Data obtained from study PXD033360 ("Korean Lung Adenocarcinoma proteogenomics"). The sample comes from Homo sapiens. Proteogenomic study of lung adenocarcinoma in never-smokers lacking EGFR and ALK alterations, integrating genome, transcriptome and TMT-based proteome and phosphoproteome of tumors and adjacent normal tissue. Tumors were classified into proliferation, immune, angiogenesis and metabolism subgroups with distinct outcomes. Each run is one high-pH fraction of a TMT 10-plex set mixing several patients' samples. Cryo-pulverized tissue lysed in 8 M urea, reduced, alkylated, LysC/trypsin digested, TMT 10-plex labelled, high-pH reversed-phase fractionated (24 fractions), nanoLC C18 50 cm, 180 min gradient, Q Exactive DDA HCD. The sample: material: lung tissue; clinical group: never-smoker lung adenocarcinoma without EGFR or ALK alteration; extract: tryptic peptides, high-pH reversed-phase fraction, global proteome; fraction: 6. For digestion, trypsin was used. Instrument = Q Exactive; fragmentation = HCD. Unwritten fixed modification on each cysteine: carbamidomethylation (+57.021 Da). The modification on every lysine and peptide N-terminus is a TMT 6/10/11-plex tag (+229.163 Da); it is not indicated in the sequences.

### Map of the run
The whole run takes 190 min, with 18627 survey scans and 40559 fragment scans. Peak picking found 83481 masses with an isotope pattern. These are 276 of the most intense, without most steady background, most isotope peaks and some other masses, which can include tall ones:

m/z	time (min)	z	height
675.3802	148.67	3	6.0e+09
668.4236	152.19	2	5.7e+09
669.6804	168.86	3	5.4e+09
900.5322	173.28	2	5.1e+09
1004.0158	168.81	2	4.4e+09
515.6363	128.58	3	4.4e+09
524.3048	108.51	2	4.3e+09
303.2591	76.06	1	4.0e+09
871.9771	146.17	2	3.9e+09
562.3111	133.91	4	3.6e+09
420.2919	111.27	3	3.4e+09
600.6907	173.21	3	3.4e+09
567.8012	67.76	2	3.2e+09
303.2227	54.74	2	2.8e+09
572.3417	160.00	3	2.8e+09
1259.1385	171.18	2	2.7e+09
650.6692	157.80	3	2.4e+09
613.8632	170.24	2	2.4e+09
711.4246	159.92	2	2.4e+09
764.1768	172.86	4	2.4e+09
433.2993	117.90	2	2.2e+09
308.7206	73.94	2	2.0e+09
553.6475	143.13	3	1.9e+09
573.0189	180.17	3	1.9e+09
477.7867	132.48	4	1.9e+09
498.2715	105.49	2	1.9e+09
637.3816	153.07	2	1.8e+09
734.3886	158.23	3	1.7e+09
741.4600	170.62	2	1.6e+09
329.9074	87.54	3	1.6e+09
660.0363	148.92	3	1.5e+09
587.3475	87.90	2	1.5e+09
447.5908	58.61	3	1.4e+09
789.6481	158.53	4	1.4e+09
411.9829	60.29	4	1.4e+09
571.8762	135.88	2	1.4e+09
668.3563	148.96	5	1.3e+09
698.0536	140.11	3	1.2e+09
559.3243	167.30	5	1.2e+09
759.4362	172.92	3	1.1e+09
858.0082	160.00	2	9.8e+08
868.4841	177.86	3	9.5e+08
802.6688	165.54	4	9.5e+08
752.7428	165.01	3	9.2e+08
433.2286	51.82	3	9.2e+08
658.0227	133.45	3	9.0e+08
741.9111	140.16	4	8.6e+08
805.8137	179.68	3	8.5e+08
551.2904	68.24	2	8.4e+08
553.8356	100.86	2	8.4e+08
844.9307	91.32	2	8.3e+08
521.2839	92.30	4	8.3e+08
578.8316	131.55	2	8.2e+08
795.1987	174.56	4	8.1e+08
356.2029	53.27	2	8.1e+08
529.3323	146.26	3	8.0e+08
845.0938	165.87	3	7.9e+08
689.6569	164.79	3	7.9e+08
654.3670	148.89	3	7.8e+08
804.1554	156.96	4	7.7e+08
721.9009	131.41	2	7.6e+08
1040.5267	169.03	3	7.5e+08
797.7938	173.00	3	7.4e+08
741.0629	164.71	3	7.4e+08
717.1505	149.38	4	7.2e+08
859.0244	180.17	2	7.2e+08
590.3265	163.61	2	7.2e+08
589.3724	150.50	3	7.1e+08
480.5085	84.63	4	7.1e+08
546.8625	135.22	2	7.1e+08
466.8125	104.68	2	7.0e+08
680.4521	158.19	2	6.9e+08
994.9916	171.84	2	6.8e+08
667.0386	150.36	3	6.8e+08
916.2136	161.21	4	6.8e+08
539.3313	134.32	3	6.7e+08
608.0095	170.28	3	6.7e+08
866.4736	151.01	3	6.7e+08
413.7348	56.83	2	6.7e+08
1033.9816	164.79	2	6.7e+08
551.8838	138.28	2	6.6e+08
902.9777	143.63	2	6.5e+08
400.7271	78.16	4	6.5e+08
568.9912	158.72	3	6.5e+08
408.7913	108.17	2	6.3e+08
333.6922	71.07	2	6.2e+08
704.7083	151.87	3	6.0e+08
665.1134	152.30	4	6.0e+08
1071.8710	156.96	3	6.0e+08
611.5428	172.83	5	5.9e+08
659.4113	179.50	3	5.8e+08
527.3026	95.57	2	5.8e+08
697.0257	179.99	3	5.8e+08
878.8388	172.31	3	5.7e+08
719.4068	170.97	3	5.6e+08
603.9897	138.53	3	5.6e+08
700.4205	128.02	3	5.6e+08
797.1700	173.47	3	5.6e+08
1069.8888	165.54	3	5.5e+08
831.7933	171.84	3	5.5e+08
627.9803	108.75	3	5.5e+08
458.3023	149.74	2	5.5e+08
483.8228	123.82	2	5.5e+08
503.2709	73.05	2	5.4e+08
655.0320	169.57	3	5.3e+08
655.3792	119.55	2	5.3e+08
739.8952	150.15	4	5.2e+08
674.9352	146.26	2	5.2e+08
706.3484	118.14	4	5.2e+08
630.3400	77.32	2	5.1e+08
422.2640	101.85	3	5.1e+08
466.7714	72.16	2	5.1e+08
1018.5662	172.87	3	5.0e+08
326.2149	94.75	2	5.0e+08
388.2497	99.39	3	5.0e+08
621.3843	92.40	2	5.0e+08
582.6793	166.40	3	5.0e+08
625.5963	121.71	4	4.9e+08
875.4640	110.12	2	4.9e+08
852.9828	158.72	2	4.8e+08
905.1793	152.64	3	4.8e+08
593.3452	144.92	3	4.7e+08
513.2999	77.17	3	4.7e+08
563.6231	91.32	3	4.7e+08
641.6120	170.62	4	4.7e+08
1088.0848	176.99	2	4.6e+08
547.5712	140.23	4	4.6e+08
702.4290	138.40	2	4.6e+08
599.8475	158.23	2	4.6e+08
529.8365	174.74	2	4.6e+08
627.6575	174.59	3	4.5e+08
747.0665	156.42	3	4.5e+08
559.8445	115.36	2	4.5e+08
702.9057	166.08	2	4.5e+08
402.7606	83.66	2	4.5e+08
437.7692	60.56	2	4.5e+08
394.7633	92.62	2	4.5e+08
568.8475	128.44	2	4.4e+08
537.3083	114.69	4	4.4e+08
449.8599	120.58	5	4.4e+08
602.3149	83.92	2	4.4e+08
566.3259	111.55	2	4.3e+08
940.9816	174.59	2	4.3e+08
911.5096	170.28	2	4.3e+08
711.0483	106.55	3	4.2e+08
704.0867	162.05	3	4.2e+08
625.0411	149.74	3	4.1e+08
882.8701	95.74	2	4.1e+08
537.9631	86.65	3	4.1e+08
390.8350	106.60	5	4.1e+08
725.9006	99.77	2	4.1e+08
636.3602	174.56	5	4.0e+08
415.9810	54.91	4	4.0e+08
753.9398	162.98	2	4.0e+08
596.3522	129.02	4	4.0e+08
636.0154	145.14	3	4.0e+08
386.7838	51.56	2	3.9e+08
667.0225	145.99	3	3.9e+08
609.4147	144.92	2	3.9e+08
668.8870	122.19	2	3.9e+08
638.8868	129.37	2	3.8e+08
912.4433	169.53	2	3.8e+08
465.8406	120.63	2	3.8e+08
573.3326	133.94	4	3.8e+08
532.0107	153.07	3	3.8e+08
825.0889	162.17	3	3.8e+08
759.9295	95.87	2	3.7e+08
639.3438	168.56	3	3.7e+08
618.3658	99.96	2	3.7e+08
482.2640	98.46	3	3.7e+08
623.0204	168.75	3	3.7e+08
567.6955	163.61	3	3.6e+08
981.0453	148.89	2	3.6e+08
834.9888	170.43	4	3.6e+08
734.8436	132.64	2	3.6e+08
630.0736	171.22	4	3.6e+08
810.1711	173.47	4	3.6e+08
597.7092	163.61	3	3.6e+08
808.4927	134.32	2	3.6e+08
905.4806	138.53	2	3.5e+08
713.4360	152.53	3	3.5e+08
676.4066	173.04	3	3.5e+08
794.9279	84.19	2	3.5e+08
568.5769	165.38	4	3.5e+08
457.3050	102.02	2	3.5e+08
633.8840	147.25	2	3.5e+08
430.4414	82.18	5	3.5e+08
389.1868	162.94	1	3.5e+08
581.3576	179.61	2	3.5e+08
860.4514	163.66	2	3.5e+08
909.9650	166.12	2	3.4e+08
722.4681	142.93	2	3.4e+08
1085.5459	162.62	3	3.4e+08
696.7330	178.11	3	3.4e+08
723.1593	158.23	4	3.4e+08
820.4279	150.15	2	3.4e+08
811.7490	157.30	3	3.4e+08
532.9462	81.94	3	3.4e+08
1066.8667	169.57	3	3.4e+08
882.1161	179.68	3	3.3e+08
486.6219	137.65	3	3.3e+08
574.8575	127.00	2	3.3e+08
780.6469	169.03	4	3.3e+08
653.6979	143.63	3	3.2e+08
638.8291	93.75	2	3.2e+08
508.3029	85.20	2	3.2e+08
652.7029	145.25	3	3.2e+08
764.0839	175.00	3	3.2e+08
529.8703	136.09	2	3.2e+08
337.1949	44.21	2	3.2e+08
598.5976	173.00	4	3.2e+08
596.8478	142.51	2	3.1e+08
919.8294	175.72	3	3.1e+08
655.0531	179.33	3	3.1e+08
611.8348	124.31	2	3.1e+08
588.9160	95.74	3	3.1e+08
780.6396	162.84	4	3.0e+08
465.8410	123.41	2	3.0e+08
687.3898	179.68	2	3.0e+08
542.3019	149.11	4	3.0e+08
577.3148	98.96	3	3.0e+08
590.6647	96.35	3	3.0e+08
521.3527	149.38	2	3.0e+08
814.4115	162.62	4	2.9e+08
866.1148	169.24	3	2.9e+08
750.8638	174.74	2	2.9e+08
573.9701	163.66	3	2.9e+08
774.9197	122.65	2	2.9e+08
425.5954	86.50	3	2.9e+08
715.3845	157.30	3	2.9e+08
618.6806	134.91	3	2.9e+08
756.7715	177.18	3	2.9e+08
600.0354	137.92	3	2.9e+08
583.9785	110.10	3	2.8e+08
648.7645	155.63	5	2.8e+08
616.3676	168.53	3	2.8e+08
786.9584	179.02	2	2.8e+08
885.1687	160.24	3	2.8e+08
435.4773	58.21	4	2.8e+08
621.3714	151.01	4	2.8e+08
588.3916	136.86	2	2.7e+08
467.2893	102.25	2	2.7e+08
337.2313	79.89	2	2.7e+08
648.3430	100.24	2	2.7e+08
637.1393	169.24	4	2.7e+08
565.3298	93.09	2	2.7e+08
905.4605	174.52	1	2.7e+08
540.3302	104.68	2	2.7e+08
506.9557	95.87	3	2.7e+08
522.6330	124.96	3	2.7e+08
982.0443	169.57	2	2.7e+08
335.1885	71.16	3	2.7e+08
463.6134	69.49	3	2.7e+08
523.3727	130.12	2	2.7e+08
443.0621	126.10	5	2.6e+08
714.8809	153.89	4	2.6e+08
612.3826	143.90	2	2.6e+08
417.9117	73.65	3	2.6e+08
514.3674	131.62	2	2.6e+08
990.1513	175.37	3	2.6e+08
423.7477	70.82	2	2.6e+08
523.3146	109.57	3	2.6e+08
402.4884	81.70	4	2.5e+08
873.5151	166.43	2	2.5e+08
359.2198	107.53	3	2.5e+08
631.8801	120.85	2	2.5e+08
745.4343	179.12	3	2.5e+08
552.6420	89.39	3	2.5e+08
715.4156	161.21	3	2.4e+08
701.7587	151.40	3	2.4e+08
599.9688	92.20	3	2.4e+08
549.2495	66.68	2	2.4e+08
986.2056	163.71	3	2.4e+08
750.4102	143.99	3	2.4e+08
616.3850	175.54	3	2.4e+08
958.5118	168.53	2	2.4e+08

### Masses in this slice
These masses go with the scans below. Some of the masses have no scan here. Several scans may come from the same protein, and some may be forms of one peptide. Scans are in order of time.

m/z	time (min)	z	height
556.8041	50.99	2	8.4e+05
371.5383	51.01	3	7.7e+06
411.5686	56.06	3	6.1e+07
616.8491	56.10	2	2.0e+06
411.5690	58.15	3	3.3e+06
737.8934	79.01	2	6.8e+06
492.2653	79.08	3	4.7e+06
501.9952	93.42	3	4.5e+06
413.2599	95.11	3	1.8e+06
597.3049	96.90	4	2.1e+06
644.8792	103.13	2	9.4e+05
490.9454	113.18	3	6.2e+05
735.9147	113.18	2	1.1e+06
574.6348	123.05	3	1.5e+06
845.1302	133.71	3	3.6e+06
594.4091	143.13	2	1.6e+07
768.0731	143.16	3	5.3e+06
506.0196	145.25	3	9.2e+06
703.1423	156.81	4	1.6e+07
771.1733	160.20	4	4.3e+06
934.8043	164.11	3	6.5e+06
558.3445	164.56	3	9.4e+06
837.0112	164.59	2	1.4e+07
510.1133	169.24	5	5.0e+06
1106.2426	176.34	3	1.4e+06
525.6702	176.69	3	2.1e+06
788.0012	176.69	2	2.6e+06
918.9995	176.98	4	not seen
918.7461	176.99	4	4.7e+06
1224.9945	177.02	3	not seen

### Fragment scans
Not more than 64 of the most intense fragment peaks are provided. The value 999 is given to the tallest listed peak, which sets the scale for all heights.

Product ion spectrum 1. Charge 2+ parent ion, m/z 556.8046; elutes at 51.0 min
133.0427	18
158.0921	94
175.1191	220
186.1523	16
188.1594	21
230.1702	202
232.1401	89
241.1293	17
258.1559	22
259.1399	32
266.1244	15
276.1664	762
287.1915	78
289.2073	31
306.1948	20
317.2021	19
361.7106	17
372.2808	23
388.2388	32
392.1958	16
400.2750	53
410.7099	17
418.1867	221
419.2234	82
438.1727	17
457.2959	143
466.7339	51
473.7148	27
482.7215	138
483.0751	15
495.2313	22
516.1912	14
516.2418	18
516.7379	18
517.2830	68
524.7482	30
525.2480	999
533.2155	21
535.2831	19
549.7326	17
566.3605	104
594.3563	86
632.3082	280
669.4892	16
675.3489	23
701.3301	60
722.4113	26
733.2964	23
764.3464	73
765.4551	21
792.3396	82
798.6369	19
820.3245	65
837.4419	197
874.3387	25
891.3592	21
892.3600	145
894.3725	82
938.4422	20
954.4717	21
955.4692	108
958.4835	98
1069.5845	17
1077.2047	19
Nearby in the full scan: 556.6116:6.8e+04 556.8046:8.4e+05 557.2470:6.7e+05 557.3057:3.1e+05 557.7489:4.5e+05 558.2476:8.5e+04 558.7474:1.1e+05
Peak identities: 158.0921 y1-NH3+; 175.1191 y1+; 230.1702 whole tag; 258.1559 y2-H2O+; 259.1399 y2-NH3+; 276.1664 y2+; 287.1915 b1+; 361.7106 b5++; 372.2808 a2+; 400.2750 b2+; 410.7099 b6-NH3++; 419.2234 b6++; 438.1727 internal GHQD; 457.2959 b3+; 566.3605 a4+; 594.3563 b4+; 722.4113 b5+; 837.4419 b6+
Match: GLGHQDTR (prob. 0.99)
From: Mitochondrial Rho GTPase 2 (RHOT2, Q8IXI1)

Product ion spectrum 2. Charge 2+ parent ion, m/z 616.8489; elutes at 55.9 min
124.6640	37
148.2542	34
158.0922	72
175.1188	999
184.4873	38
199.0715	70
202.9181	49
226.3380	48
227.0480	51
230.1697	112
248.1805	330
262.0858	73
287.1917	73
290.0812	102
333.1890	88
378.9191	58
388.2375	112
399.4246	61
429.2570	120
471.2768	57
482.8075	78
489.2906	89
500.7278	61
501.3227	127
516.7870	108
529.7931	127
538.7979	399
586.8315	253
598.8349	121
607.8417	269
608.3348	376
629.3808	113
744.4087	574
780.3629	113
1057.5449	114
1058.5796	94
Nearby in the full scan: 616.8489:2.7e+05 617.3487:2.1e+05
Peak identities: 158.0922 y1-NH3+; 175.1188 y1+; 230.1697 whole tag; 287.1917 b1+; 388.2375 b2+; 471.2768 y4-H2O+; 489.2906 y4+; 501.3227 b3+; 529.7931 b8++; 607.8417 prec-H2O++; 608.3348 prec-NH3++; 629.3808 b4+; 744.4087 b5+; 1058.5796 b8+
Match: GTLQDGTRR (prob. 0.95)
From: All-trans-retinol dehydrogenase [NAD(+)] ADH1B (ADH1B, P00325) (or a close relative)

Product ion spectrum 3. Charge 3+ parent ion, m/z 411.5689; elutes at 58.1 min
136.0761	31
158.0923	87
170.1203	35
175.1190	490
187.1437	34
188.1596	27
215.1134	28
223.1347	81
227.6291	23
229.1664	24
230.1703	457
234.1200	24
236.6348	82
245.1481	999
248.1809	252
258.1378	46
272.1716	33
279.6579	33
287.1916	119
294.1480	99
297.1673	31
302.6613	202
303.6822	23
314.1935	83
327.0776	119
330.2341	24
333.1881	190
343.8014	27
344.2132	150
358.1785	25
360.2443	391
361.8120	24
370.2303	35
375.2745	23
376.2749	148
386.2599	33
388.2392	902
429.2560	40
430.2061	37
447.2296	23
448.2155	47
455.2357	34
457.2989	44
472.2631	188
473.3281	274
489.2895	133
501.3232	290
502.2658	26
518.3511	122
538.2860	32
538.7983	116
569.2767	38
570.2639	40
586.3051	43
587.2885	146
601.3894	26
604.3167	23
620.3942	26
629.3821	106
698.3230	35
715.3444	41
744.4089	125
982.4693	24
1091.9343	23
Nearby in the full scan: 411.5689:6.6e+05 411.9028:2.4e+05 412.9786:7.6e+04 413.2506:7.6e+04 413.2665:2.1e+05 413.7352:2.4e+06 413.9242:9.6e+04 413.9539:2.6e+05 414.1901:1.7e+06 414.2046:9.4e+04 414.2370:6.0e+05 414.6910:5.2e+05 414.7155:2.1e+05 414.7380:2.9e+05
The same neutral mass as scan 2, at another charge, but 2 min later. Recurring here: scan 2's b1+, b2+, b3+, b4+, b5+, y1+ and y4+.
Peak identities: 158.0923 y1-NH3+; 175.1190 y1+; 230.1703 whole tag; 236.6348 y4-NH3++; 245.1481 y4++; 287.1916 b1+; 294.1480 y5-NH3++; 302.6613 y5++; 314.1935 y2-NH3+; 358.1785 y6-NH3++; 360.2443 a2+; 370.2303 b2-H2O+; 388.2392 b2+; 430.2061 internal DGTR; 472.2631 y4-NH3+; 473.3281 a3+; 489.2895 y4+; 501.3232 b3+; 586.3051 y5-H2O+; 587.2885 y5-NH3+; 601.3894 a4+; 604.3167 y5+; 629.3821 b4+; 715.3444 y6-NH3+; 744.4089 b5+
Match: GTLQDGTRR (prob. 0.99)
From: All-trans-retinol dehydrogenase [NAD(+)] ADH1B (ADH1B, P00325) (or a close relative)

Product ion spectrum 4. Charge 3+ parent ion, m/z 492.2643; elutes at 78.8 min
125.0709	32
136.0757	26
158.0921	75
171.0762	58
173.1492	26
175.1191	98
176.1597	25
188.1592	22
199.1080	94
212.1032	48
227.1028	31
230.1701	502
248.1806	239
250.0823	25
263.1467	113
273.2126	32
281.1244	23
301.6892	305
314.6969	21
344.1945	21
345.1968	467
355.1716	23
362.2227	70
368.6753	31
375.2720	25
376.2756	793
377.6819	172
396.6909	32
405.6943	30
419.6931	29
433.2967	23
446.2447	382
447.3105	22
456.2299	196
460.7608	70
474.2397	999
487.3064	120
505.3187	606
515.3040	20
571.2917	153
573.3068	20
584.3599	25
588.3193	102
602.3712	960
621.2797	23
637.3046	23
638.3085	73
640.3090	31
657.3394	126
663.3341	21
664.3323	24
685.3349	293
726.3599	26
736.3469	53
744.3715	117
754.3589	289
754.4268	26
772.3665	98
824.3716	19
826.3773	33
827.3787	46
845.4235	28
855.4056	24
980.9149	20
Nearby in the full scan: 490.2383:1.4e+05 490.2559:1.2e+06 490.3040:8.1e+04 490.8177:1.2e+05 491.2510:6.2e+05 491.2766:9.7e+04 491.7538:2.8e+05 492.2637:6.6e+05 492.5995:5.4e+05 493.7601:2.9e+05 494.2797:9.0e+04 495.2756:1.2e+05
Peak identities: 199.1080 internal TP; 212.1032 internal PN; 227.1028 internal EP; 230.1701 whole tag; 301.6892 y3++; 345.1968 b1+; 376.2756 y1+; 446.2447 a2+; 456.2299 b2-H2O+; 474.2397 b2+; 487.3064 y2-H2O+; 505.3187 y2+; 571.2917 b3+; 584.3599 y3-H2O+; 602.3712 y3+; 657.3394 a4+; 685.3349 b4+; 744.3715 a5+; 754.3589 b5-H2O+; 772.3665 b5+; 855.4056 b6-H2O+
Match: DEPNSTPEK (prob. 0.99)
From: Ribosomal L1 domain-containing protein 1 (RSL1D1, O76021)

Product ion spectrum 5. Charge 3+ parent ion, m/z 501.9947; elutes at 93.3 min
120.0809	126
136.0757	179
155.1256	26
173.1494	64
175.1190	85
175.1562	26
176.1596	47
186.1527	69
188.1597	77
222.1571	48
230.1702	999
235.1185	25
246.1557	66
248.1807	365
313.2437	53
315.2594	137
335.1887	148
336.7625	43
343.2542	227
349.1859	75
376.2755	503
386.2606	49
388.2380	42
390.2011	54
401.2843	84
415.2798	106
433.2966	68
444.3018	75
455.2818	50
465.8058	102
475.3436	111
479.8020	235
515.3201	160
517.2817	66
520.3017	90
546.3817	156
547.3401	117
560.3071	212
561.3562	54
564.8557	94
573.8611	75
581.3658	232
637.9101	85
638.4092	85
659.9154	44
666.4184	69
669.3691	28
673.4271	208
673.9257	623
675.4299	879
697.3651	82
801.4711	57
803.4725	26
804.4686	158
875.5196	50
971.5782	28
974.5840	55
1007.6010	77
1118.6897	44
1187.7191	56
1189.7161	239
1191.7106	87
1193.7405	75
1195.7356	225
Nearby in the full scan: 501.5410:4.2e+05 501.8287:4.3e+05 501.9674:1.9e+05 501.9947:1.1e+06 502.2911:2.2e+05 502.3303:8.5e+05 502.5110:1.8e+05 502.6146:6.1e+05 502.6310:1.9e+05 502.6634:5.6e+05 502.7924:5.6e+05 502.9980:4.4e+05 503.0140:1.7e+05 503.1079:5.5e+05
Peak identities: 230.1702 whole tag; 315.2594 a1+; 343.2542 b1+; 376.2755 y1+; 415.2798 b3++; 475.3436 y2+; 479.8020 b4++; 515.3201 b5++; 546.3817 y3+; 564.8557 b6++; 581.3658 y6++; 675.4299 y4+; 804.4686 y5+
Match: IKEEAVK (prob. 0.90); or LEKEAVK (prob. 0.05)
More than one sequence is compatible with the scan.
From: Ribosomal L1 domain-containing protein 1 (RSL1D1, O76021)

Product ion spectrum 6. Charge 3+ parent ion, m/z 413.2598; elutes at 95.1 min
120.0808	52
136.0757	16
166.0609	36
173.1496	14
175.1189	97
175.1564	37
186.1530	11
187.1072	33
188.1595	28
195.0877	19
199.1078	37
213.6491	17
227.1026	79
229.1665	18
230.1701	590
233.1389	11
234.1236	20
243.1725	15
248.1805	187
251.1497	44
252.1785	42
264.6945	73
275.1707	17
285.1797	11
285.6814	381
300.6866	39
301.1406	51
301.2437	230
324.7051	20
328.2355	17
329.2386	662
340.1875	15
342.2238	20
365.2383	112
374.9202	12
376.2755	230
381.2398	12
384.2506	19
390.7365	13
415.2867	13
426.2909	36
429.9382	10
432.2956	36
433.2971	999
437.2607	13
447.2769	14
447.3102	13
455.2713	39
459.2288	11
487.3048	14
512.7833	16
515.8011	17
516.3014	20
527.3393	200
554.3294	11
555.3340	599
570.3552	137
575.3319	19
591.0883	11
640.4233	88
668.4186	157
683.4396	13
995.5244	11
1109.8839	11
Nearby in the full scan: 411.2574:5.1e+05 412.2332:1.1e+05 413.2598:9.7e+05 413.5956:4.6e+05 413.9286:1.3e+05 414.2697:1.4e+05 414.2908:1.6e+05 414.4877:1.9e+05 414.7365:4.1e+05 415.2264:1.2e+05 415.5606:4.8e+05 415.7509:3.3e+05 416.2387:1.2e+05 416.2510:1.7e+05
Peak identities: 195.0877 internal HG; 199.1078 internal PE-CO; 227.1026 internal PE; 230.1701 whole tag; 251.1497 internal LH; 285.6814 y3++; 301.2437 a1+; 329.2386 b1+; 340.1875 internal PEL; 342.2238 y4++; 376.2755 y1+; 415.2867 y2-H2O+; 426.2909 b2+; 433.2971 y2+; 455.2713 y6++; 527.3393 a3+; 555.3340 b3+; 570.3552 y3+; 640.4233 a4+; 668.4186 b4+; 683.4396 y4+
Match: VPELHGK (prob. 0.99)
From: Embigin (EMB, Q6PCB8)

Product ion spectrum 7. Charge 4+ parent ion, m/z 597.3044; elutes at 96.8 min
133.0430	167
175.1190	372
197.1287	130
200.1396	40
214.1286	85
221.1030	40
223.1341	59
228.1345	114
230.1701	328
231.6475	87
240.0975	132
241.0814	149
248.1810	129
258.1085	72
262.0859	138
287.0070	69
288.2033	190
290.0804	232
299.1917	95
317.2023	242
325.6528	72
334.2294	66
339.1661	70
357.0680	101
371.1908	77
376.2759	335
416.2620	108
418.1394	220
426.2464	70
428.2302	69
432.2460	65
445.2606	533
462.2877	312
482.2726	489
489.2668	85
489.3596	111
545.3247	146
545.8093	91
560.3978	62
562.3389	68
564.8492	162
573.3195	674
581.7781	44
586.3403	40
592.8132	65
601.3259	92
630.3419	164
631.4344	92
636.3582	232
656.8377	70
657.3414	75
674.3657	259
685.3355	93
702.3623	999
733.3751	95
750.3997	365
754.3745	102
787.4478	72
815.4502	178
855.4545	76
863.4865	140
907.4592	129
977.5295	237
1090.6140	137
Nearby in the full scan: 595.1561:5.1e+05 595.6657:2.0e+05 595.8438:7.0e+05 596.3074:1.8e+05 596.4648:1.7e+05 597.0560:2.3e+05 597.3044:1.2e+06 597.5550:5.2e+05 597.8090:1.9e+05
Peak identities: 133.0430 C(cam) immonium; 175.1190 y1+; 230.1701 whole tag; 317.2023 b1+; 371.1908 internal QEI; 416.2620 y3+; 418.1394 internal CEQ; 428.2302 y10+++; 445.2606 b2+; 545.3247 a3+; 573.3195 b3+; 636.3582 y5-CH4SO+; 674.3657 a4+; 685.3355 b4-NH3+; 702.3623 b4+; 750.3997 y6-CH4SO+; 787.4478 a5+; 815.4502 b5+; 863.4865 y7-CH4SO+; 977.5295 y8-CH4SO+; 1090.6140 y9-CH4SO+
Match: SQQEICEQLNINHM(ox)IQR (prob. 0.90)
From: Ubiquitin conjugation factor E4 A (UBE4A, Q14139)

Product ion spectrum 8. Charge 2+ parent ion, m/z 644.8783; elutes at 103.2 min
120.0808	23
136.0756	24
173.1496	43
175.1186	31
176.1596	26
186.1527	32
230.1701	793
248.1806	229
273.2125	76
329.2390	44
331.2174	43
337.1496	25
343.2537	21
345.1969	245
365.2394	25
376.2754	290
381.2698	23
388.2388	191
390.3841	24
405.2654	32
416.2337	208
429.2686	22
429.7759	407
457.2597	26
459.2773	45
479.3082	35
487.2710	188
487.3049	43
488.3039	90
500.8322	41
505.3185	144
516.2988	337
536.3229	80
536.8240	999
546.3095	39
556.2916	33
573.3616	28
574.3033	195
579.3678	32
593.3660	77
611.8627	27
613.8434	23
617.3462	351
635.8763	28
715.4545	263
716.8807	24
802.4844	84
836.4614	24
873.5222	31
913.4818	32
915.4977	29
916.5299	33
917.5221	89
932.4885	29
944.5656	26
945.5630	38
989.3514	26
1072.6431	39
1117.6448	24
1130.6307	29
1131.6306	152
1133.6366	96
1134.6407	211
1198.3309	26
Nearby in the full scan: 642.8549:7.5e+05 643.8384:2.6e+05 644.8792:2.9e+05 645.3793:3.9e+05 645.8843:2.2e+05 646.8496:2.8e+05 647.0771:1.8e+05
Peak identities: 230.1701 whole tag; 345.1969 b1+; 376.2754 y1+; 388.2388 a2+; 416.2337 b2+; 459.2773 a3+; 487.2710 b3+; 487.3049 y2-H2O+; 505.3185 y2+; 546.3095 a4+; 556.2916 b4-H2O+; 574.3033 b4+; 635.8763 prec-H2O++; 715.4545 y4+; 802.4844 y5+; 873.5222 y6+; 913.4818 b7+; 944.5656 y7+
Match: DAASPLEK (prob. 0.99)
From: All-trans-retinol dehydrogenase [NAD(+)] ADH1B (ADH1B, P00325) (or a close relative)

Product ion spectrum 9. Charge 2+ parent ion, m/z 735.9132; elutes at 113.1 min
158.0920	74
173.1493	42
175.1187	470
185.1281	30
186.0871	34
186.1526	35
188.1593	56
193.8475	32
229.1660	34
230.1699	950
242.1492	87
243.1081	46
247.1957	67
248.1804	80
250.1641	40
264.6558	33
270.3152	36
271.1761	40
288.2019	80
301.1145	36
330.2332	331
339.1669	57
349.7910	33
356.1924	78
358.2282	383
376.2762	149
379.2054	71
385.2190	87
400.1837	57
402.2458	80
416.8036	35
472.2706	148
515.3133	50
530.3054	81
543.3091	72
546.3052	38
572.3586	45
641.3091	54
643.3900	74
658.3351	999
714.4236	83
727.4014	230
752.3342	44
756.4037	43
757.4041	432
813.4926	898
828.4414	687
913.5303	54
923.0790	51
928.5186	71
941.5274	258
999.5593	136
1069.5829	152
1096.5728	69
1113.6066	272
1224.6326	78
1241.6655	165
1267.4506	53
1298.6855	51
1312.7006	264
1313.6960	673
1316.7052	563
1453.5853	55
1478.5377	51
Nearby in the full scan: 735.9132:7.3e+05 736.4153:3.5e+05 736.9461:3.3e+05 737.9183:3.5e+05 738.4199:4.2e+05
Peak identities: 158.0920 y1-NH3+; 175.1187 y1+; 185.1281 internal AL; 186.0871 internal NA; 230.1699 whole tag; 242.1492 internal LQ; 243.1081 internal QN; 271.1761 y2-NH3+; 288.2019 y2+; 301.1145 internal NAD; 330.2332 a1+; 356.1924 internal LQN; 358.2282 b1+; 385.2190 y3-NH3+; 400.1837 internal NADV; 402.2458 y3+; 472.2706 b2+; 515.3133 a3+; 530.3054 y4+; 543.3091 b3+; 641.3091 b4-NH3+; 643.3900 y5+; 658.3351 b4+; 714.4236 y6+; 727.4014 prec-NH3++; 757.4041 b5+; 813.4926 y7+; 828.4414 b6+; 913.5303 a7+; 928.5186 y8+; 941.5274 b7+; 999.5593 y9+; 1069.5829 b8+; 1096.5728 y10-NH3+; 1113.6066 y10+
Match: QNADVALQNLR (prob. 0.99)
From: Endosome-associated-trafficking regulator 1 (ENTR1, Q96C92)

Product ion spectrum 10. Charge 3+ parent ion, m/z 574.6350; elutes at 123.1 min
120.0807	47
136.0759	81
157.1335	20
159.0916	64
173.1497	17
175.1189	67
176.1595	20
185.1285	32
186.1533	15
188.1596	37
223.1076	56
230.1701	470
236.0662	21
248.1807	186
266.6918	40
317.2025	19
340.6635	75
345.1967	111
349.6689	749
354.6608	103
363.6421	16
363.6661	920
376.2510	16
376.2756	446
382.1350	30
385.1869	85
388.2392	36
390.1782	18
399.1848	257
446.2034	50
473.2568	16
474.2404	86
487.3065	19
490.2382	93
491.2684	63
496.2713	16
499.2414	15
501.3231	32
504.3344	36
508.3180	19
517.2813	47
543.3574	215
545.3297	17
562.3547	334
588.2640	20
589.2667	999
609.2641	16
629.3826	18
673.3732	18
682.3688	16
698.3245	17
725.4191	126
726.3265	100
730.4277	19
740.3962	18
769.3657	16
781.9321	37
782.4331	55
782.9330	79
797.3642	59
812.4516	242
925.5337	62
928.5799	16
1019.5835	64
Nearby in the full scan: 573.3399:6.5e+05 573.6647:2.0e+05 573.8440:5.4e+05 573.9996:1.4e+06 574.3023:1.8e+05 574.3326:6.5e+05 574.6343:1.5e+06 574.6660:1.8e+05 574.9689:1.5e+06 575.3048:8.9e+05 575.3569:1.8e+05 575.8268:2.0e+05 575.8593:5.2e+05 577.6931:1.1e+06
Peak identities: 136.0759 Y immonium; 157.1335 internal AL-CO; 159.0916 W immonium; 185.1285 internal AL; 230.1701 whole tag; 317.2025 a1+; 345.1967 b1+; 354.6608 b4-H2O++; 363.6661 b4++; 376.2756 y1+; 382.1350 internal EDH; 390.1782 b5-H2O++; 399.1848 b5++; 474.2404 b2+; 490.2382 b7-H2O++; 499.2414 b7++; 545.3297 y2-NH3+; 562.3547 y2+; 589.2667 b3+; 725.4191 y3+; 726.3265 b4+; 769.3657 a5+; 797.3642 b5+; 812.4516 y4+; 925.5337 y5+
Match: DEDHALSYWK (prob. 0.99)
From: Tyrosine-protein phosphatase non-receptor type 1 (PTPN1, P18031)

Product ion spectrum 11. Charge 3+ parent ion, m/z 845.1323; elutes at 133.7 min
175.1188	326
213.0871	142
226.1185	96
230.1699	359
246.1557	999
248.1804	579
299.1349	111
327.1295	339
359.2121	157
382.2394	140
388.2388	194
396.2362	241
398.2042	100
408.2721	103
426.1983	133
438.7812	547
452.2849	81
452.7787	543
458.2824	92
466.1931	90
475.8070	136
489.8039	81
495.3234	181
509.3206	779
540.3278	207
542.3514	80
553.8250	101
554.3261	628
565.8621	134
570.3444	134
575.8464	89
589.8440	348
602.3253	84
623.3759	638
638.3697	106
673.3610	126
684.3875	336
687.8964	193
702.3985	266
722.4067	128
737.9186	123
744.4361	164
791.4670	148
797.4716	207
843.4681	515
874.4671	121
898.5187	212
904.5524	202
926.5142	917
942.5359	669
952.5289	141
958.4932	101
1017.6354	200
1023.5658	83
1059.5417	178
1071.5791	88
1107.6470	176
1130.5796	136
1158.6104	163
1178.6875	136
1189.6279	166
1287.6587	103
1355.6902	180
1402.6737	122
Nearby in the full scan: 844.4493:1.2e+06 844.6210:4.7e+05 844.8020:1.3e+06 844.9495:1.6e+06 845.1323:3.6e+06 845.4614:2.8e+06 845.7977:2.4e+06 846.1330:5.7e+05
Peak identities: 175.1188 y1+; 230.1699 whole tag; 246.1557 y2+; 359.2121 b1+; 398.2042 internal PQAT; 408.2721 b3++; 426.1983 internal EAPQ; 458.2824 b2+; 489.8039 b4++; 554.3261 b5++; 589.8440 b6++; 602.3253 y6+; 638.3697 b7++; 673.3610 y7+; 702.3985 b8++; 737.9186 b9++; 843.4681 y9+; 874.4671 b12++; 958.4932 y10+; 1059.5417 y11+; 1107.6470 b5+; 1130.5796 y12+; 1178.6875 b6+; 1355.6902 y14+
Match: EVKYEAPQATDGLAGALDAR (prob. 0.90)
From: Target of Myb1 membrane trafficking protein (TOM1, O60784)

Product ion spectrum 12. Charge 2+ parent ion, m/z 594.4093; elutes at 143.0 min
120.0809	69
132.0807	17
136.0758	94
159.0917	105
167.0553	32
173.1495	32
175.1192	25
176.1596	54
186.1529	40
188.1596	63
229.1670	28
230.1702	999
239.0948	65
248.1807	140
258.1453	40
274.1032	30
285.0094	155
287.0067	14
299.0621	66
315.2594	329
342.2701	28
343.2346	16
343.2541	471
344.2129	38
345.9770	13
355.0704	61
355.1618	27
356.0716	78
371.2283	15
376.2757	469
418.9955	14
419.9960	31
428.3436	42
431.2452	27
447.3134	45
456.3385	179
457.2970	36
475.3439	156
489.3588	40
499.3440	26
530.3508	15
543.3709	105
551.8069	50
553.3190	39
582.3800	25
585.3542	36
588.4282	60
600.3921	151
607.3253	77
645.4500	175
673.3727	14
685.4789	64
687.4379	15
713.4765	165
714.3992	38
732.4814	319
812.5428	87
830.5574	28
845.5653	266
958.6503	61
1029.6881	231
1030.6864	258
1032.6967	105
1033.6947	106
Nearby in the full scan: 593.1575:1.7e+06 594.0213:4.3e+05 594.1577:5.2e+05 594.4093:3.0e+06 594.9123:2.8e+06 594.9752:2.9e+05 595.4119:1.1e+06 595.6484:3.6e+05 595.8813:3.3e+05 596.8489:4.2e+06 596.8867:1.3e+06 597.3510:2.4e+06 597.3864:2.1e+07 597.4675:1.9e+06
Peak identities: 230.1702 whole tag; 258.1453 internal ISG; 315.2594 a1+; 343.2541 b1+; 371.2283 internal ISGL; 376.2757 y1+; 428.3436 a2+; 456.3385 b2+; 475.3439 y2+; 543.3709 b3+; 582.3800 b4-H2O+; 588.4282 y3+; 600.3921 b4+; 645.4500 y4+; 685.4789 a5+; 713.4765 b5+; 732.4814 y5+; 812.5428 b6+; 845.5653 y6+
Match: IISGLVK (prob. 0.99)
From: Flavin-containing monooxygenase 5 (FMO5, P49326)

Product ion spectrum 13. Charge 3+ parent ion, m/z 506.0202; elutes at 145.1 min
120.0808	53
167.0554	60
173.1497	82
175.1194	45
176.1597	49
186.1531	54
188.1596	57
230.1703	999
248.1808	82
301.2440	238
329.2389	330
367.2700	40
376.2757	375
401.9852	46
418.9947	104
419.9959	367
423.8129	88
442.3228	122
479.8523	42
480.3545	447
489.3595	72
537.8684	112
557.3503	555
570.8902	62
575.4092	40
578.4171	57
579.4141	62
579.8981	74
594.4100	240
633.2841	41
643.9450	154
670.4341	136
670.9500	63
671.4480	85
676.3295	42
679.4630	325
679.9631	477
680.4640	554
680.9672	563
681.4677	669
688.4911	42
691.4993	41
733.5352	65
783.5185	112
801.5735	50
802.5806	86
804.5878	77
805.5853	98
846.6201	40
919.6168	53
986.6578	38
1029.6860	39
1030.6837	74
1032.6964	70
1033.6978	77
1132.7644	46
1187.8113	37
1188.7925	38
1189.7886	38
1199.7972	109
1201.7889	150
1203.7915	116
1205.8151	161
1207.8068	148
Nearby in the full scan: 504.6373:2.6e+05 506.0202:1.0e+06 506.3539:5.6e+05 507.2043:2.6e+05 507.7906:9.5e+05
Peak identities: 230.1703 whole tag; 301.2440 a1+; 329.2389 b1+; 367.2700 y2++; 376.2757 y1+; 423.8129 y3++; 442.3228 b2+; 480.3545 y4++; 537.8684 y5++; 557.3503 b3+; 570.8902 b6++; 594.4100 y6++; 670.4341 b4+; 733.5352 y2+; 783.5185 b5+; 846.6201 y3+; 1187.8113 y6+
Match: VLDILKK (prob. 0.99)
From: Ataxin-10 (ATXN10, Q9UBB4)

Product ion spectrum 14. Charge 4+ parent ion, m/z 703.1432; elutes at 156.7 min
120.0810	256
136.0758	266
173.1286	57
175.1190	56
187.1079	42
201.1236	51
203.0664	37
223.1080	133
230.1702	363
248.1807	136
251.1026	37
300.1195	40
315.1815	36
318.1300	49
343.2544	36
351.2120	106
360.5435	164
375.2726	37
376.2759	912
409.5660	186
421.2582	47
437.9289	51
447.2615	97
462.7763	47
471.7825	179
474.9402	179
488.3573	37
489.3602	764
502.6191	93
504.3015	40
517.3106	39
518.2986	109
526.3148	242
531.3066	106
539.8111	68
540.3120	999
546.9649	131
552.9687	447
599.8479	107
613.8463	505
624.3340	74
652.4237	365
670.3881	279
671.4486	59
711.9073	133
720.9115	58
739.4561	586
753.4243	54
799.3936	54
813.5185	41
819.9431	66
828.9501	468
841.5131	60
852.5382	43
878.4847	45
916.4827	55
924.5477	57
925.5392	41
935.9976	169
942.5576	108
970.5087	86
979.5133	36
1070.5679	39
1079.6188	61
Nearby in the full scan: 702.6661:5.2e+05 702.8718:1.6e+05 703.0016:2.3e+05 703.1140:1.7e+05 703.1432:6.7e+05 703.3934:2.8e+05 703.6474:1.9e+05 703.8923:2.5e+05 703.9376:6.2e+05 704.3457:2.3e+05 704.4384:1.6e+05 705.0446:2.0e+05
Peak identities: 120.0810 F immonium; 136.0758 Y immonium; 173.1286 internal VT-CO; 201.1236 internal VT; 203.0664 internal DS; 223.1080 internal SY-CO; 230.1702 whole tag; 251.1026 internal SY; 300.1195 internal TTD-H2O; 315.1815 b4++; 318.1300 internal TTD; 360.5435 b8+++; 376.2759 y1+; 409.5660 b9+++; 421.2582 b6++; 447.2615 b10+++; 462.7763 b7-H2O++; 471.7825 b7++; 489.3602 y2+; 531.3066 b8-H2O++; 540.3120 b8++; 552.9687 b13+++; 613.8463 b9++; 624.3340 b15+++; 652.4237 y3+; 670.3881 b10++; 711.9073 b11-H2O++; 720.9115 b11++; 739.4561 y4+; 813.5185 a6+; 819.9431 b13-H2O++; 828.9501 b13++; 841.5131 b6+; 852.5382 y5+; 878.4847 b14++; 924.5477 b7-H2O+; 925.5392 b7-NH3+; 935.9976 b15++; 942.5576 b7+; 970.5087 b16-H2O++; 979.5133 b16++; 1070.5679 b18-H2O++; 1079.6188 b8+
Match: GRGELVTHFLTTDVDSLSYLK (prob. 0.99)
From: Transport and Golgi organization protein 2 homolog (TANGO2, Q6ICL3)

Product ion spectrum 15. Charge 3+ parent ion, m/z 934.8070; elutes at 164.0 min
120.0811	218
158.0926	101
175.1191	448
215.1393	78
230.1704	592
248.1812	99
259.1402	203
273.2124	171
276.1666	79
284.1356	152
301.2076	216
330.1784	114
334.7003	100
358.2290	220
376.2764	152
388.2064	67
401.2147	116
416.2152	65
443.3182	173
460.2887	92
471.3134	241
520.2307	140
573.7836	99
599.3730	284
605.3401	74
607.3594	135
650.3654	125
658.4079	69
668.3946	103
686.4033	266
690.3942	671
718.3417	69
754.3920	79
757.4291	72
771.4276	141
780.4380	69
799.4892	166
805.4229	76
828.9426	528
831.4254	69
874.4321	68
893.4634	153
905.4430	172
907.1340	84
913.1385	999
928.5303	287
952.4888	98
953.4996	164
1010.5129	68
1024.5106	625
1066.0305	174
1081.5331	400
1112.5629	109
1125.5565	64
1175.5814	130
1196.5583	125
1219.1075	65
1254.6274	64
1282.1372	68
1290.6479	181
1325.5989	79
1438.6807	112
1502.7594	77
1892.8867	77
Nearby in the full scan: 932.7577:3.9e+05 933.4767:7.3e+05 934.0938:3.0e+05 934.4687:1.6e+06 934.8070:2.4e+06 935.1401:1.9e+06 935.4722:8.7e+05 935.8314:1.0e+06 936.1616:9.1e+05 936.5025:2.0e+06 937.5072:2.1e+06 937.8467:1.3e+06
Peak identities: 120.0811 F immonium; 158.0926 y1-NH3+; 175.1191 y1+; 215.1393 internal LT; 230.1704 whole tag; 259.1402 y2-NH3+; 273.2124 a1+; 276.1666 y2+; 301.2076 b1+; 358.2290 b2+; 443.3182 a3+; 460.2887 y4+; 471.3134 b3+; 599.3730 b4+; 607.3594 y5+; 650.3654 b11++; 658.4079 a5+; 668.3946 b5-H2O+; 686.4033 b5+; 690.3942 y6-CH4SO+; 754.3920 y6+; 771.4276 b13++; 799.4892 b6+; 805.4229 y7-CH4SO+; 828.9426 b14++; 893.4634 b15++; 913.1385 prec-CH4SO+++; 928.5303 b7+; 952.4888 y8-CH4SO+; 953.4996 y8-CH4SO+ isotope; 1024.5106 b17++; 1081.5331 y9-CH4SO+; 1196.5583 y10-CH4SO+; 1254.6274 b21-H2O++; 1325.5989 y11-CH4SO+; 1438.6807 y12-CH4SO+
Match: AGLQSLEASGRLEDEFDM(ox)FALTR selected as M+1 (prob. 0.99)
From: Target of Myb1 membrane trafficking protein (TOM1, O60784)

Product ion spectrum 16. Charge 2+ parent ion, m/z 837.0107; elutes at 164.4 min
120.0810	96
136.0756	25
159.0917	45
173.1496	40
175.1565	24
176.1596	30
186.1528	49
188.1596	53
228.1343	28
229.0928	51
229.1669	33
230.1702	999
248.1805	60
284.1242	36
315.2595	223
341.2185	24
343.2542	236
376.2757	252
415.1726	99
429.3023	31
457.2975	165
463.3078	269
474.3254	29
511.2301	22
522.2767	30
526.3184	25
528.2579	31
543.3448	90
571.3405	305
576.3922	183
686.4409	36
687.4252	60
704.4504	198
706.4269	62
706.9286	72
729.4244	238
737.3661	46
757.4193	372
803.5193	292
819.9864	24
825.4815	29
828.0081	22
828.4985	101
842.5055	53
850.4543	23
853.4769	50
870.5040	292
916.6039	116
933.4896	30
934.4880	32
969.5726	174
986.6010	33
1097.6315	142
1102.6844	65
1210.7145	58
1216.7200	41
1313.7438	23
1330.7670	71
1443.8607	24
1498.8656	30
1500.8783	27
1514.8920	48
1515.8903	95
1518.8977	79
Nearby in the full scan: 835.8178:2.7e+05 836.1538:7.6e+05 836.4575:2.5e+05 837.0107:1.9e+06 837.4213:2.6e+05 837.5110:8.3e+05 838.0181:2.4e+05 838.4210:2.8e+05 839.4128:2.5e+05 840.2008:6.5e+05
Peak identities: 159.0917 W immonium; 228.1343 internal VQ; 229.0928 internal NN; 230.1702 whole tag; 315.2595 a1+; 341.2185 internal IVQ; 343.2542 b1+; 376.2757 y1+; 415.1726 internal NNW; 429.3023 a2+; 457.2975 b2+; 463.3078 y2+; 528.2579 internal NNWI; 543.3448 a3+; 571.3405 b3+; 576.3922 y3+; 686.4409 y4-H2O+; 687.4252 y4-NH3+; 704.4504 y4+; 729.4244 a4+; 757.4193 b4+; 803.5193 y5+; 828.0081 prec-H2O++; 828.4985 prec-NH3++; 842.5055 a5+; 853.4769 b5-NH3+; 870.5040 b5+; 916.6039 y6+; 969.5726 b6+; 1097.6315 b7+; 1102.6844 y7+; 1210.7145 b8+; 1216.7200 y8+; 1313.7438 y9-NH3+; 1330.7670 y9+
Match: INNWIVQLSK (prob. 0.99)
From: Upstream stimulatory factor 1 (USF1, P22415) (or a close relative)

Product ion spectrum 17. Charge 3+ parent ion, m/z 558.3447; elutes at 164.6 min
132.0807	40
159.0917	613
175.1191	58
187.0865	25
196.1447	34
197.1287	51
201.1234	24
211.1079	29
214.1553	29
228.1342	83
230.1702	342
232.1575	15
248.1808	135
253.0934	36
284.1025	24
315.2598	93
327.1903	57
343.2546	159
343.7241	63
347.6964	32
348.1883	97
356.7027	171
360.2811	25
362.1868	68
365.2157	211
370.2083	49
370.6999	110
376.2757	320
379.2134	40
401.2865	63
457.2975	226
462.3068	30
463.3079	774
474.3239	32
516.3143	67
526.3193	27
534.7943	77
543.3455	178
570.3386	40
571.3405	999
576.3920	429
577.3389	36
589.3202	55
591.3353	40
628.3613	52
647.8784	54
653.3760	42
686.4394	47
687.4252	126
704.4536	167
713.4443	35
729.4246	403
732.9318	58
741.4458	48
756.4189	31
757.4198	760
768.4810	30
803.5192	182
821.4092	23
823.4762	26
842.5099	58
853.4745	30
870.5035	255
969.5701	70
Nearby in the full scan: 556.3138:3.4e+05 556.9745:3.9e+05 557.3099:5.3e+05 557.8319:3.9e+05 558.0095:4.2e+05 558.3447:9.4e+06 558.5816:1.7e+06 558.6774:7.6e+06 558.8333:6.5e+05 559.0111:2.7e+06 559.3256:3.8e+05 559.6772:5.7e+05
The same neutral mass as scan 16, at another charge and at about the same time. Shared peaks include scan 16's b4+, b5+, b6+, y1+, y2+, y3+, y4+ and y5+.
Peak identities: 159.0917 W immonium; 201.1234 internal LS; 228.1342 internal VQ; 230.1702 whole tag; 232.1575 y2++; 315.2598 a1+; 343.2546 b1+; 343.7241 y4-H2O++; 376.2757 y1+; 457.2975 b2+; 463.3079 y2+; 543.3455 a3+; 571.3405 b3+; 576.3920 y3+; 686.4394 y4-H2O+; 687.4252 y4-NH3+; 704.4536 y4+; 729.4246 a4+; 757.4198 b4+; 803.5192 y5+; 842.5099 a5+; 853.4745 b5-NH3+; 870.5035 b5+; 969.5701 b6+
Match: INNWIVQLSK (prob. 0.99)
From: Upstream stimulatory factor 1 (USF1, P22415) (or a close relative)

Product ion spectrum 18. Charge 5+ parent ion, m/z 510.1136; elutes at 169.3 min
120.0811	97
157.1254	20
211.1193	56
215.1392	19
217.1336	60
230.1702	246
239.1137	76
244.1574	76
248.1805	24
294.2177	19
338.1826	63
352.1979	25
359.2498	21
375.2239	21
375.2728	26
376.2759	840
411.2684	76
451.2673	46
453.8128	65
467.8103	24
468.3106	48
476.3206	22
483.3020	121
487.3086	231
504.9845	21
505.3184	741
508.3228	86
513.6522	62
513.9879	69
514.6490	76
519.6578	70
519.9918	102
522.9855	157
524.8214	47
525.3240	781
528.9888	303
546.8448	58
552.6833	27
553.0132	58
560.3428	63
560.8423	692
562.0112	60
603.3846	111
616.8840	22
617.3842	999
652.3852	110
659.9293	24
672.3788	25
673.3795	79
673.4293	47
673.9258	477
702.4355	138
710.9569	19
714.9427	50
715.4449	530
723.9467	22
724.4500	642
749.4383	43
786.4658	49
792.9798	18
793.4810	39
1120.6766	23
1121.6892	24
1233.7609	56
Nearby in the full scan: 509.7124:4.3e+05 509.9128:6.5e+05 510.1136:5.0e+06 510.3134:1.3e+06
Peak identities: 120.0811 F immonium; 211.1193 internal TH-CO; 215.1392 internal IT; 230.1702 whole tag; 239.1137 internal TH; 244.1574 y2-H2O++; 294.2177 b1++; 338.1826 internal THV; 352.1979 internal ITH; 359.2498 y1-NH3+; 375.2239 y4++; 376.2759 y1+; 411.2684 b3++; 451.2673 internal ITHV; 467.8103 b4++; 468.3106 b4++ isotope; 487.3086 y2-H2O+; 505.3184 y2+; 525.3240 b5++; 528.9888 b10+++; 560.8423 b6++; 562.0112 b11+++; 617.3842 b7++; 652.3852 y3+; 673.9258 b8++; 715.4449 b9-H2O++; 724.4500 b9++; 749.4383 y4+; 792.9798 b10++; 793.4810 b10++ isotope; 1120.6766 b6+; 1121.6892 b6+ isotope; 1233.7609 b7+
Match: KFSLDALITHVLPFEK selected as M+1 (prob. 0.99)
From: All-trans-retinol dehydrogenase [NAD(+)] ADH1B (ADH1B, P00325) (or a close relative)

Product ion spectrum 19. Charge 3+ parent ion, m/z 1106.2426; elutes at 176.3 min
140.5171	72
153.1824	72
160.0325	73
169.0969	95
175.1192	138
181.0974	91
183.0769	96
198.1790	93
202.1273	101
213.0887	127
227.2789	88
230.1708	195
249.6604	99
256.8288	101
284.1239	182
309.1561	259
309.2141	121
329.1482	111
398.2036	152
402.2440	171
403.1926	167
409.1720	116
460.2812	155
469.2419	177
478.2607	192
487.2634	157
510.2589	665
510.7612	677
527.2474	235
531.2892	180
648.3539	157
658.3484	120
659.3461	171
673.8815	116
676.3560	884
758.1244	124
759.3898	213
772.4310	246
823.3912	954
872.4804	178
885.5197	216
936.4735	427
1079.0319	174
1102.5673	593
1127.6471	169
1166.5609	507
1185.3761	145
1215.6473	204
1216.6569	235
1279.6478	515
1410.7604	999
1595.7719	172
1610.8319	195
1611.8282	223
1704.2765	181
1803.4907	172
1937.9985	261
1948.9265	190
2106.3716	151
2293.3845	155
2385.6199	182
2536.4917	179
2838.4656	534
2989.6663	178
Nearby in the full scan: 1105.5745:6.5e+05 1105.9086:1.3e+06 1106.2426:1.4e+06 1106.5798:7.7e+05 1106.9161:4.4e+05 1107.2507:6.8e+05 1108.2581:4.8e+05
Peak identities: 169.0969 internal PA; 175.1192 y1+; 230.1708 whole tag; 284.1239 internal PAD; 329.1482 internal QAE; 398.2036 internal PTQA; 402.2440 y3+; 460.2812 b2+; 527.2474 internal PTQAE; 531.2892 y4+; 648.3539 y11-H2O++; 658.3484 b4-H2O+; 659.3461 y5+; 676.3560 b4+; 759.3898 b5-CH4SO+; 772.4310 y6+; 823.3912 b5+; 872.4804 b6-CH4SO+; 885.5197 y7+; 936.4735 b6+; 1102.5673 b8-CH4SO+; 1127.6471 y9+; 1166.5609 b8+; 1215.6473 b9-CH4SO+; 1216.6569 b9-CH4SO+ isotope; 1279.6478 b9+; 1410.7604 y12+; 1610.8319 y14+; 1611.8282 y14+ isotope
Match: VMSEM(ox)LTELVPTQAEPADLELLQELNR selected as M+2 (prob. 0.95)
From: Target of Myb1 membrane trafficking protein (TOM1, O60784)

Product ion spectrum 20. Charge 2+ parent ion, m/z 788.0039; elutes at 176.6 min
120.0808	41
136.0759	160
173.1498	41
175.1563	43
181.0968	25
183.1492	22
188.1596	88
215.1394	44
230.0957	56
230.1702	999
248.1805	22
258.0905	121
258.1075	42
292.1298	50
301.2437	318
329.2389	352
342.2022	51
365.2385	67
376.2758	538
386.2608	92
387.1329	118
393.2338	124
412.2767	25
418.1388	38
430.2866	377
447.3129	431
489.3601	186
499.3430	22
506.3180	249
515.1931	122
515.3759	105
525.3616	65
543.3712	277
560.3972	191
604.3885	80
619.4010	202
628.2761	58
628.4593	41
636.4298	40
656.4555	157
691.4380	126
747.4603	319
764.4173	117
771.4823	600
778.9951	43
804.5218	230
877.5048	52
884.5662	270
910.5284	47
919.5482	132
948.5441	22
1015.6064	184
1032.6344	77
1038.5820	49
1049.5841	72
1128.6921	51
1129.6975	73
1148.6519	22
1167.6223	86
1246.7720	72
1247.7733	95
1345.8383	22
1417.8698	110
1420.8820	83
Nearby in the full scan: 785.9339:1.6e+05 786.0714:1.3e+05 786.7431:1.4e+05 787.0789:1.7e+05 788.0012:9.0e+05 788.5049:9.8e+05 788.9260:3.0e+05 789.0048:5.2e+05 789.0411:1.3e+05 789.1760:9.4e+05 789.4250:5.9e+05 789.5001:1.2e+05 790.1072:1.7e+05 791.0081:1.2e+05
Peak identities: 215.1394 internal TL; 230.1702 whole tag; 301.2437 a1+; 329.2389 b1+; 342.2022 internal LLD; 376.2758 y1+; 412.2767 b2-H2O+; 430.2866 b2+; 447.3129 y2+; 515.3759 a3+; 525.3616 b3-H2O+; 543.3712 b3+; 560.3972 y3+; 628.4593 a4+; 656.4555 b4+; 691.4380 y4+; 771.4823 b5+; 778.9951 prec-H2O++; 804.5218 y5+; 884.5662 b6+; 919.5482 y6+; 1015.6064 b7+; 1032.6344 y7+; 1128.6921 b8+; 1246.7720 y9+; 1247.7733 y9+ isotope
Match: VTLLDLMIAK (prob. 0.99)
From: Ataxin-10 (ATXN10, Q9UBB4)

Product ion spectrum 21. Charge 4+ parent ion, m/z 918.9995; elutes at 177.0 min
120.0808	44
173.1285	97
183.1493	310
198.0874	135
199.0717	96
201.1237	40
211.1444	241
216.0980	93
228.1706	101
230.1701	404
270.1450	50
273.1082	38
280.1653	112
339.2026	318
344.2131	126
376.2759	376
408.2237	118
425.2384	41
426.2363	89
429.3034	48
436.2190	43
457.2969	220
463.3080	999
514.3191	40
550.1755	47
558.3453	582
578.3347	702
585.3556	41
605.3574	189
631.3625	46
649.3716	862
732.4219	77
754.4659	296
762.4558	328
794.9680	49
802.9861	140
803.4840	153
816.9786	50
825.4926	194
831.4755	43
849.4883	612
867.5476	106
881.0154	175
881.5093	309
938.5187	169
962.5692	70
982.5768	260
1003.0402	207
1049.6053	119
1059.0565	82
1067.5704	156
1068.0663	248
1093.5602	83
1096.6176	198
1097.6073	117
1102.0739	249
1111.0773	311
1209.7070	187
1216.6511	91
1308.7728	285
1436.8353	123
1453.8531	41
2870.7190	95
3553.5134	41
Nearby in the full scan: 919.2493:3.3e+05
Peak identities: 173.1285 internal SL-CO; 183.1493 internal PL-CO; 198.0874 internal QS-H2O; 201.1237 internal SL; 211.1444 internal PL; 216.0980 internal QS; 230.1701 whole tag; 339.2026 internal PLQ; 344.2131 b1+; 376.2759 y1+; 425.2384 internal PVLD; 426.2363 internal SPLQ; 429.3034 a2+; 457.2969 b2+; 463.3080 y2+; 558.3453 b3+; 578.3347 y3+; 631.3625 y4-H2O+; 649.3716 y4+; 754.4659 b5+; 762.4558 y5+; 831.4755 y6-H2O+; 849.4883 y6+; 867.5476 b6+; 962.5692 y7+; 982.5768 b7+; 1049.6053 y8+; 1096.6176 b8+; 1209.7070 b9+; 1308.7728 b10+; 1436.8353 b11+
Match: NLTPVLDNLVQM(ox)IQDEESPLQSLSLADSK selected as M+1 (prob. 0.70); or NLTPVLDNLVQMIQDEESP(ox)LQSLSLADSK selected as M+1 (prob. 0.20)
Too few site-determining ions to place the modification firmly.
From: F-actin-uncapping protein LRRC16A (CARMIL1, Q5VZK9)

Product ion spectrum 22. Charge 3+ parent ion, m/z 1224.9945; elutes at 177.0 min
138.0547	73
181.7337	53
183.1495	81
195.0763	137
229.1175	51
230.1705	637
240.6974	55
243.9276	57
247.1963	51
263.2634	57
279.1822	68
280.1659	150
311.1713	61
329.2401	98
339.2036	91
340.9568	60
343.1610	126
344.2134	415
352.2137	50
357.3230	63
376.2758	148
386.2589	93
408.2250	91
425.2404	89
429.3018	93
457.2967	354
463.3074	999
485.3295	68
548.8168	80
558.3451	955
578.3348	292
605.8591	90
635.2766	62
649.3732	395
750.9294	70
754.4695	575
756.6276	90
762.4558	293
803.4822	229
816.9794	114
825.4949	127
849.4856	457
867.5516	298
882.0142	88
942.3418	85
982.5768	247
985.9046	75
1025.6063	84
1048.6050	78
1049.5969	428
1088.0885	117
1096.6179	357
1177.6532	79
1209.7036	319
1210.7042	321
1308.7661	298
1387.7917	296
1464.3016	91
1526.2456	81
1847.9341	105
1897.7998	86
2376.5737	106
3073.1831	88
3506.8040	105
Peak identities: 229.1175 internal LD; 230.1705 whole tag; 339.2036 internal PLQ; 343.1610 internal LDN; 344.2134 b1+; 376.2758 y1+; 425.2404 internal PVLD; 429.3018 a2+; 457.2967 b2+; 463.3074 y2+; 558.3451 b3+; 578.3348 y3+; 649.3732 y4+; 754.4695 b5+; 762.4558 y5+; 849.4856 y6+; 867.5516 b6+; 982.5768 b7+; 1049.5969 y8+; 1096.6179 b8+; 1177.6532 y9+; 1209.7036 b9+; 1210.7042 b9+ isotope; 1308.7661 b10+; 1387.7917 y11+; 1847.9341 y15+
Match: NLTPVLDNLVQM(ox)IQDEESPLQSLSLADSK selected as M+1 (prob. 0.90)
From: F-actin-uncapping protein LRRC16A (CARMIL1, Q5VZK9)

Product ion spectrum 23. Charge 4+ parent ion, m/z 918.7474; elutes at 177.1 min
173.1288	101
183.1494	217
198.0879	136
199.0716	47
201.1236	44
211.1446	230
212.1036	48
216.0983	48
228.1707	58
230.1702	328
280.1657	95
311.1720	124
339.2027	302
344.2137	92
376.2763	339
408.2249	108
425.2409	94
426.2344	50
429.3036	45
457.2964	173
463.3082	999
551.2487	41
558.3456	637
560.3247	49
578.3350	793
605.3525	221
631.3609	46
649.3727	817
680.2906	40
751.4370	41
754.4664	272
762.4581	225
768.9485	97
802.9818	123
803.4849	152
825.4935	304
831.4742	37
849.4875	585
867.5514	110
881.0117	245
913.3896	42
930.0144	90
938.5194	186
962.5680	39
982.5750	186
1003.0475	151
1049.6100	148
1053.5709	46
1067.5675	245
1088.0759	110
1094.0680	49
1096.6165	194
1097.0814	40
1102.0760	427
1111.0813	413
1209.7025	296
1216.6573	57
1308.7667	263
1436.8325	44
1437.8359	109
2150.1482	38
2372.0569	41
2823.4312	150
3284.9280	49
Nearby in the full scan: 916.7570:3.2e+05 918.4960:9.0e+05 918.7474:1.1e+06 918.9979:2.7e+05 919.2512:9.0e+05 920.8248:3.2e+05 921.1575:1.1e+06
Peak identities: 173.1288 internal SL-CO; 183.1494 internal PL-CO; 198.0879 internal QS-H2O; 201.1236 internal SL; 211.1446 internal PL; 216.0983 internal QS; 230.1702 whole tag; 339.2027 internal PLQ; 344.2137 b1+; 376.2763 y1+; 425.2409 internal PVLD; 426.2344 internal SPLQ; 429.3036 a2+; 457.2964 b2+; 463.3082 y2+; 558.3456 b3+; 560.3247 y3-H2O+; 578.3350 y3+; 631.3609 y4-H2O+; 649.3727 y4+; 754.4664 b5+; 762.4581 y5+; 831.4742 y6-H2O+; 849.4875 y6+; 867.5514 b6+; 962.5680 y7+; 982.5750 b7+; 1049.6100 y8+; 1096.6165 b8+; 1209.7025 b9+; 1308.7667 b10+; 1436.8325 b11+
Match: NLTPVLDNLVQM(ox)IQDEESPLQSLSLADSK (prob. 0.90)
From: F-actin-uncapping protein LRRC16A (CARMIL1, Q5VZK9)

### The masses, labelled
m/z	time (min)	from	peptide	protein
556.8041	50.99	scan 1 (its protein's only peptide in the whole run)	GLGHQDTR	RHOT2 (rests on one peptide)
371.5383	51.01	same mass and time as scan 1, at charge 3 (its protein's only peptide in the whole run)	GLGHQDTR	RHOT2 (rests on one peptide)
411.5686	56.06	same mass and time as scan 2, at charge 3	GTLQDGTRR	ADH1B (or a close relative)
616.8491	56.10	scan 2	GTLQDGTRR	ADH1B (or a close relative)
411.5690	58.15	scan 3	GTLQDGTRR	ADH1B (or a close relative)
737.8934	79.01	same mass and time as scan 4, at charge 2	DEPNSTPEK	RSL1D1
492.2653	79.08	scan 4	DEPNSTPEK	RSL1D1
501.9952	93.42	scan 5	IKEEAVK	RSL1D1
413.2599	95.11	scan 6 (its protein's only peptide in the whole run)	VPELHGK	EMB (rests on one peptide)
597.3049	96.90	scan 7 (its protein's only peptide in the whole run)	SQQEICEQLNINHM(ox)IQR	UBE4A (rests on one peptide)
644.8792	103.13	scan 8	DAASPLEK	ADH1B (or a close relative)
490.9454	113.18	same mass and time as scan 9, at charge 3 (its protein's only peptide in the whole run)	QNADVALQNLR	ENTR1 (rests on one peptide)
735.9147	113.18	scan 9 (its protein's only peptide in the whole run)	QNADVALQNLR	ENTR1 (rests on one peptide)
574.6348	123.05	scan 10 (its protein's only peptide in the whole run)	DEDHALSYWK	PTPN1 (rests on one peptide)
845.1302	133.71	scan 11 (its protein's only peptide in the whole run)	EVKYEAPQATDGLAGALDAR	TOM1 (rests on one peptide)
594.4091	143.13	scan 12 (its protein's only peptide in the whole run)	IISGLVK	FMO5 (rests on one peptide)
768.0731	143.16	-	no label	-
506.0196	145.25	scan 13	VLDILKK	ATXN10
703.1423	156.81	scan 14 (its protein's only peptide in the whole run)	GRGELVTHFLTTDVDSLSYLK	TANGO2 (rests on one peptide)
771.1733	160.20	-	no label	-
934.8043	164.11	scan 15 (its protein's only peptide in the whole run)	AGLQSLEASGRLEDEFDM(ox)FALTR selected as M+1	TOM1 (rests on one peptide)
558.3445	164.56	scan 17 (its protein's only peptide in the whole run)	INNWIVQLSK	USF1 (or a close relative) (rests on one peptide)
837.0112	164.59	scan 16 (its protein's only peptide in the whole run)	INNWIVQLSK	USF1 (or a close relative) (rests on one peptide)
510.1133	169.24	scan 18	KFSLDALITHVLPFEK selected as M+1	ADH1B (or a close relative)
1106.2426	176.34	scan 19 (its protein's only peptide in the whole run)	VMSEM(ox)LTELVPTQAEPADLELLQELNR selected as M+2	TOM1 (rests on one peptide)
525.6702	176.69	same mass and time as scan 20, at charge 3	VTLLDLMIAK	ATXN10
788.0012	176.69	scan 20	VTLLDLMIAK	ATXN10
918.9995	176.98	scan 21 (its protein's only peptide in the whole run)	NLTPVLDNLVQM(ox)IQDEESPLQSLSLADSK selected as M+1 (site uncertain)	CARMIL1 (rests on one peptide)
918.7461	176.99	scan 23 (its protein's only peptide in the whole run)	NLTPVLDNLVQM(ox)IQDEESPLQSLSLADSK	CARMIL1 (rests on one peptide)
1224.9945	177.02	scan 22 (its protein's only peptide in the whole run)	NLTPVLDNLVQM(ox)IQDEESPLQSLSLADSK selected as M+1	CARMIL1 (rests on one peptide)

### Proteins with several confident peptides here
- Scans 2, 3, 8 and 18: 3 peptides of All-trans-retinol dehydrogenase [NAD(+)] ADH1B (ADH1B, P00325). These scans cover residues 122-130, 162-169 and 340-355 of its 375 residues. Each could also come from a close relative.
- Scans 4 and 5: 2 peptides of Ribosomal L1 domain-containing protein 1 (RSL1D1, O76021). These scans cover residues 101-109 and 434-440 of its 490 residues.
- Scans 11, 15 and 19: 3 peptides of Target of Myb1 membrane trafficking protein (TOM1, O60784). These scans cover residues 233-259, 351-373 and 383-402 of its 492 residues.
- Scans 13 and 20: 2 peptides of Ataxin-10 (ATXN10, Q9UBB4). These scans cover residues 50-56 and 244-253 of its 475 residues.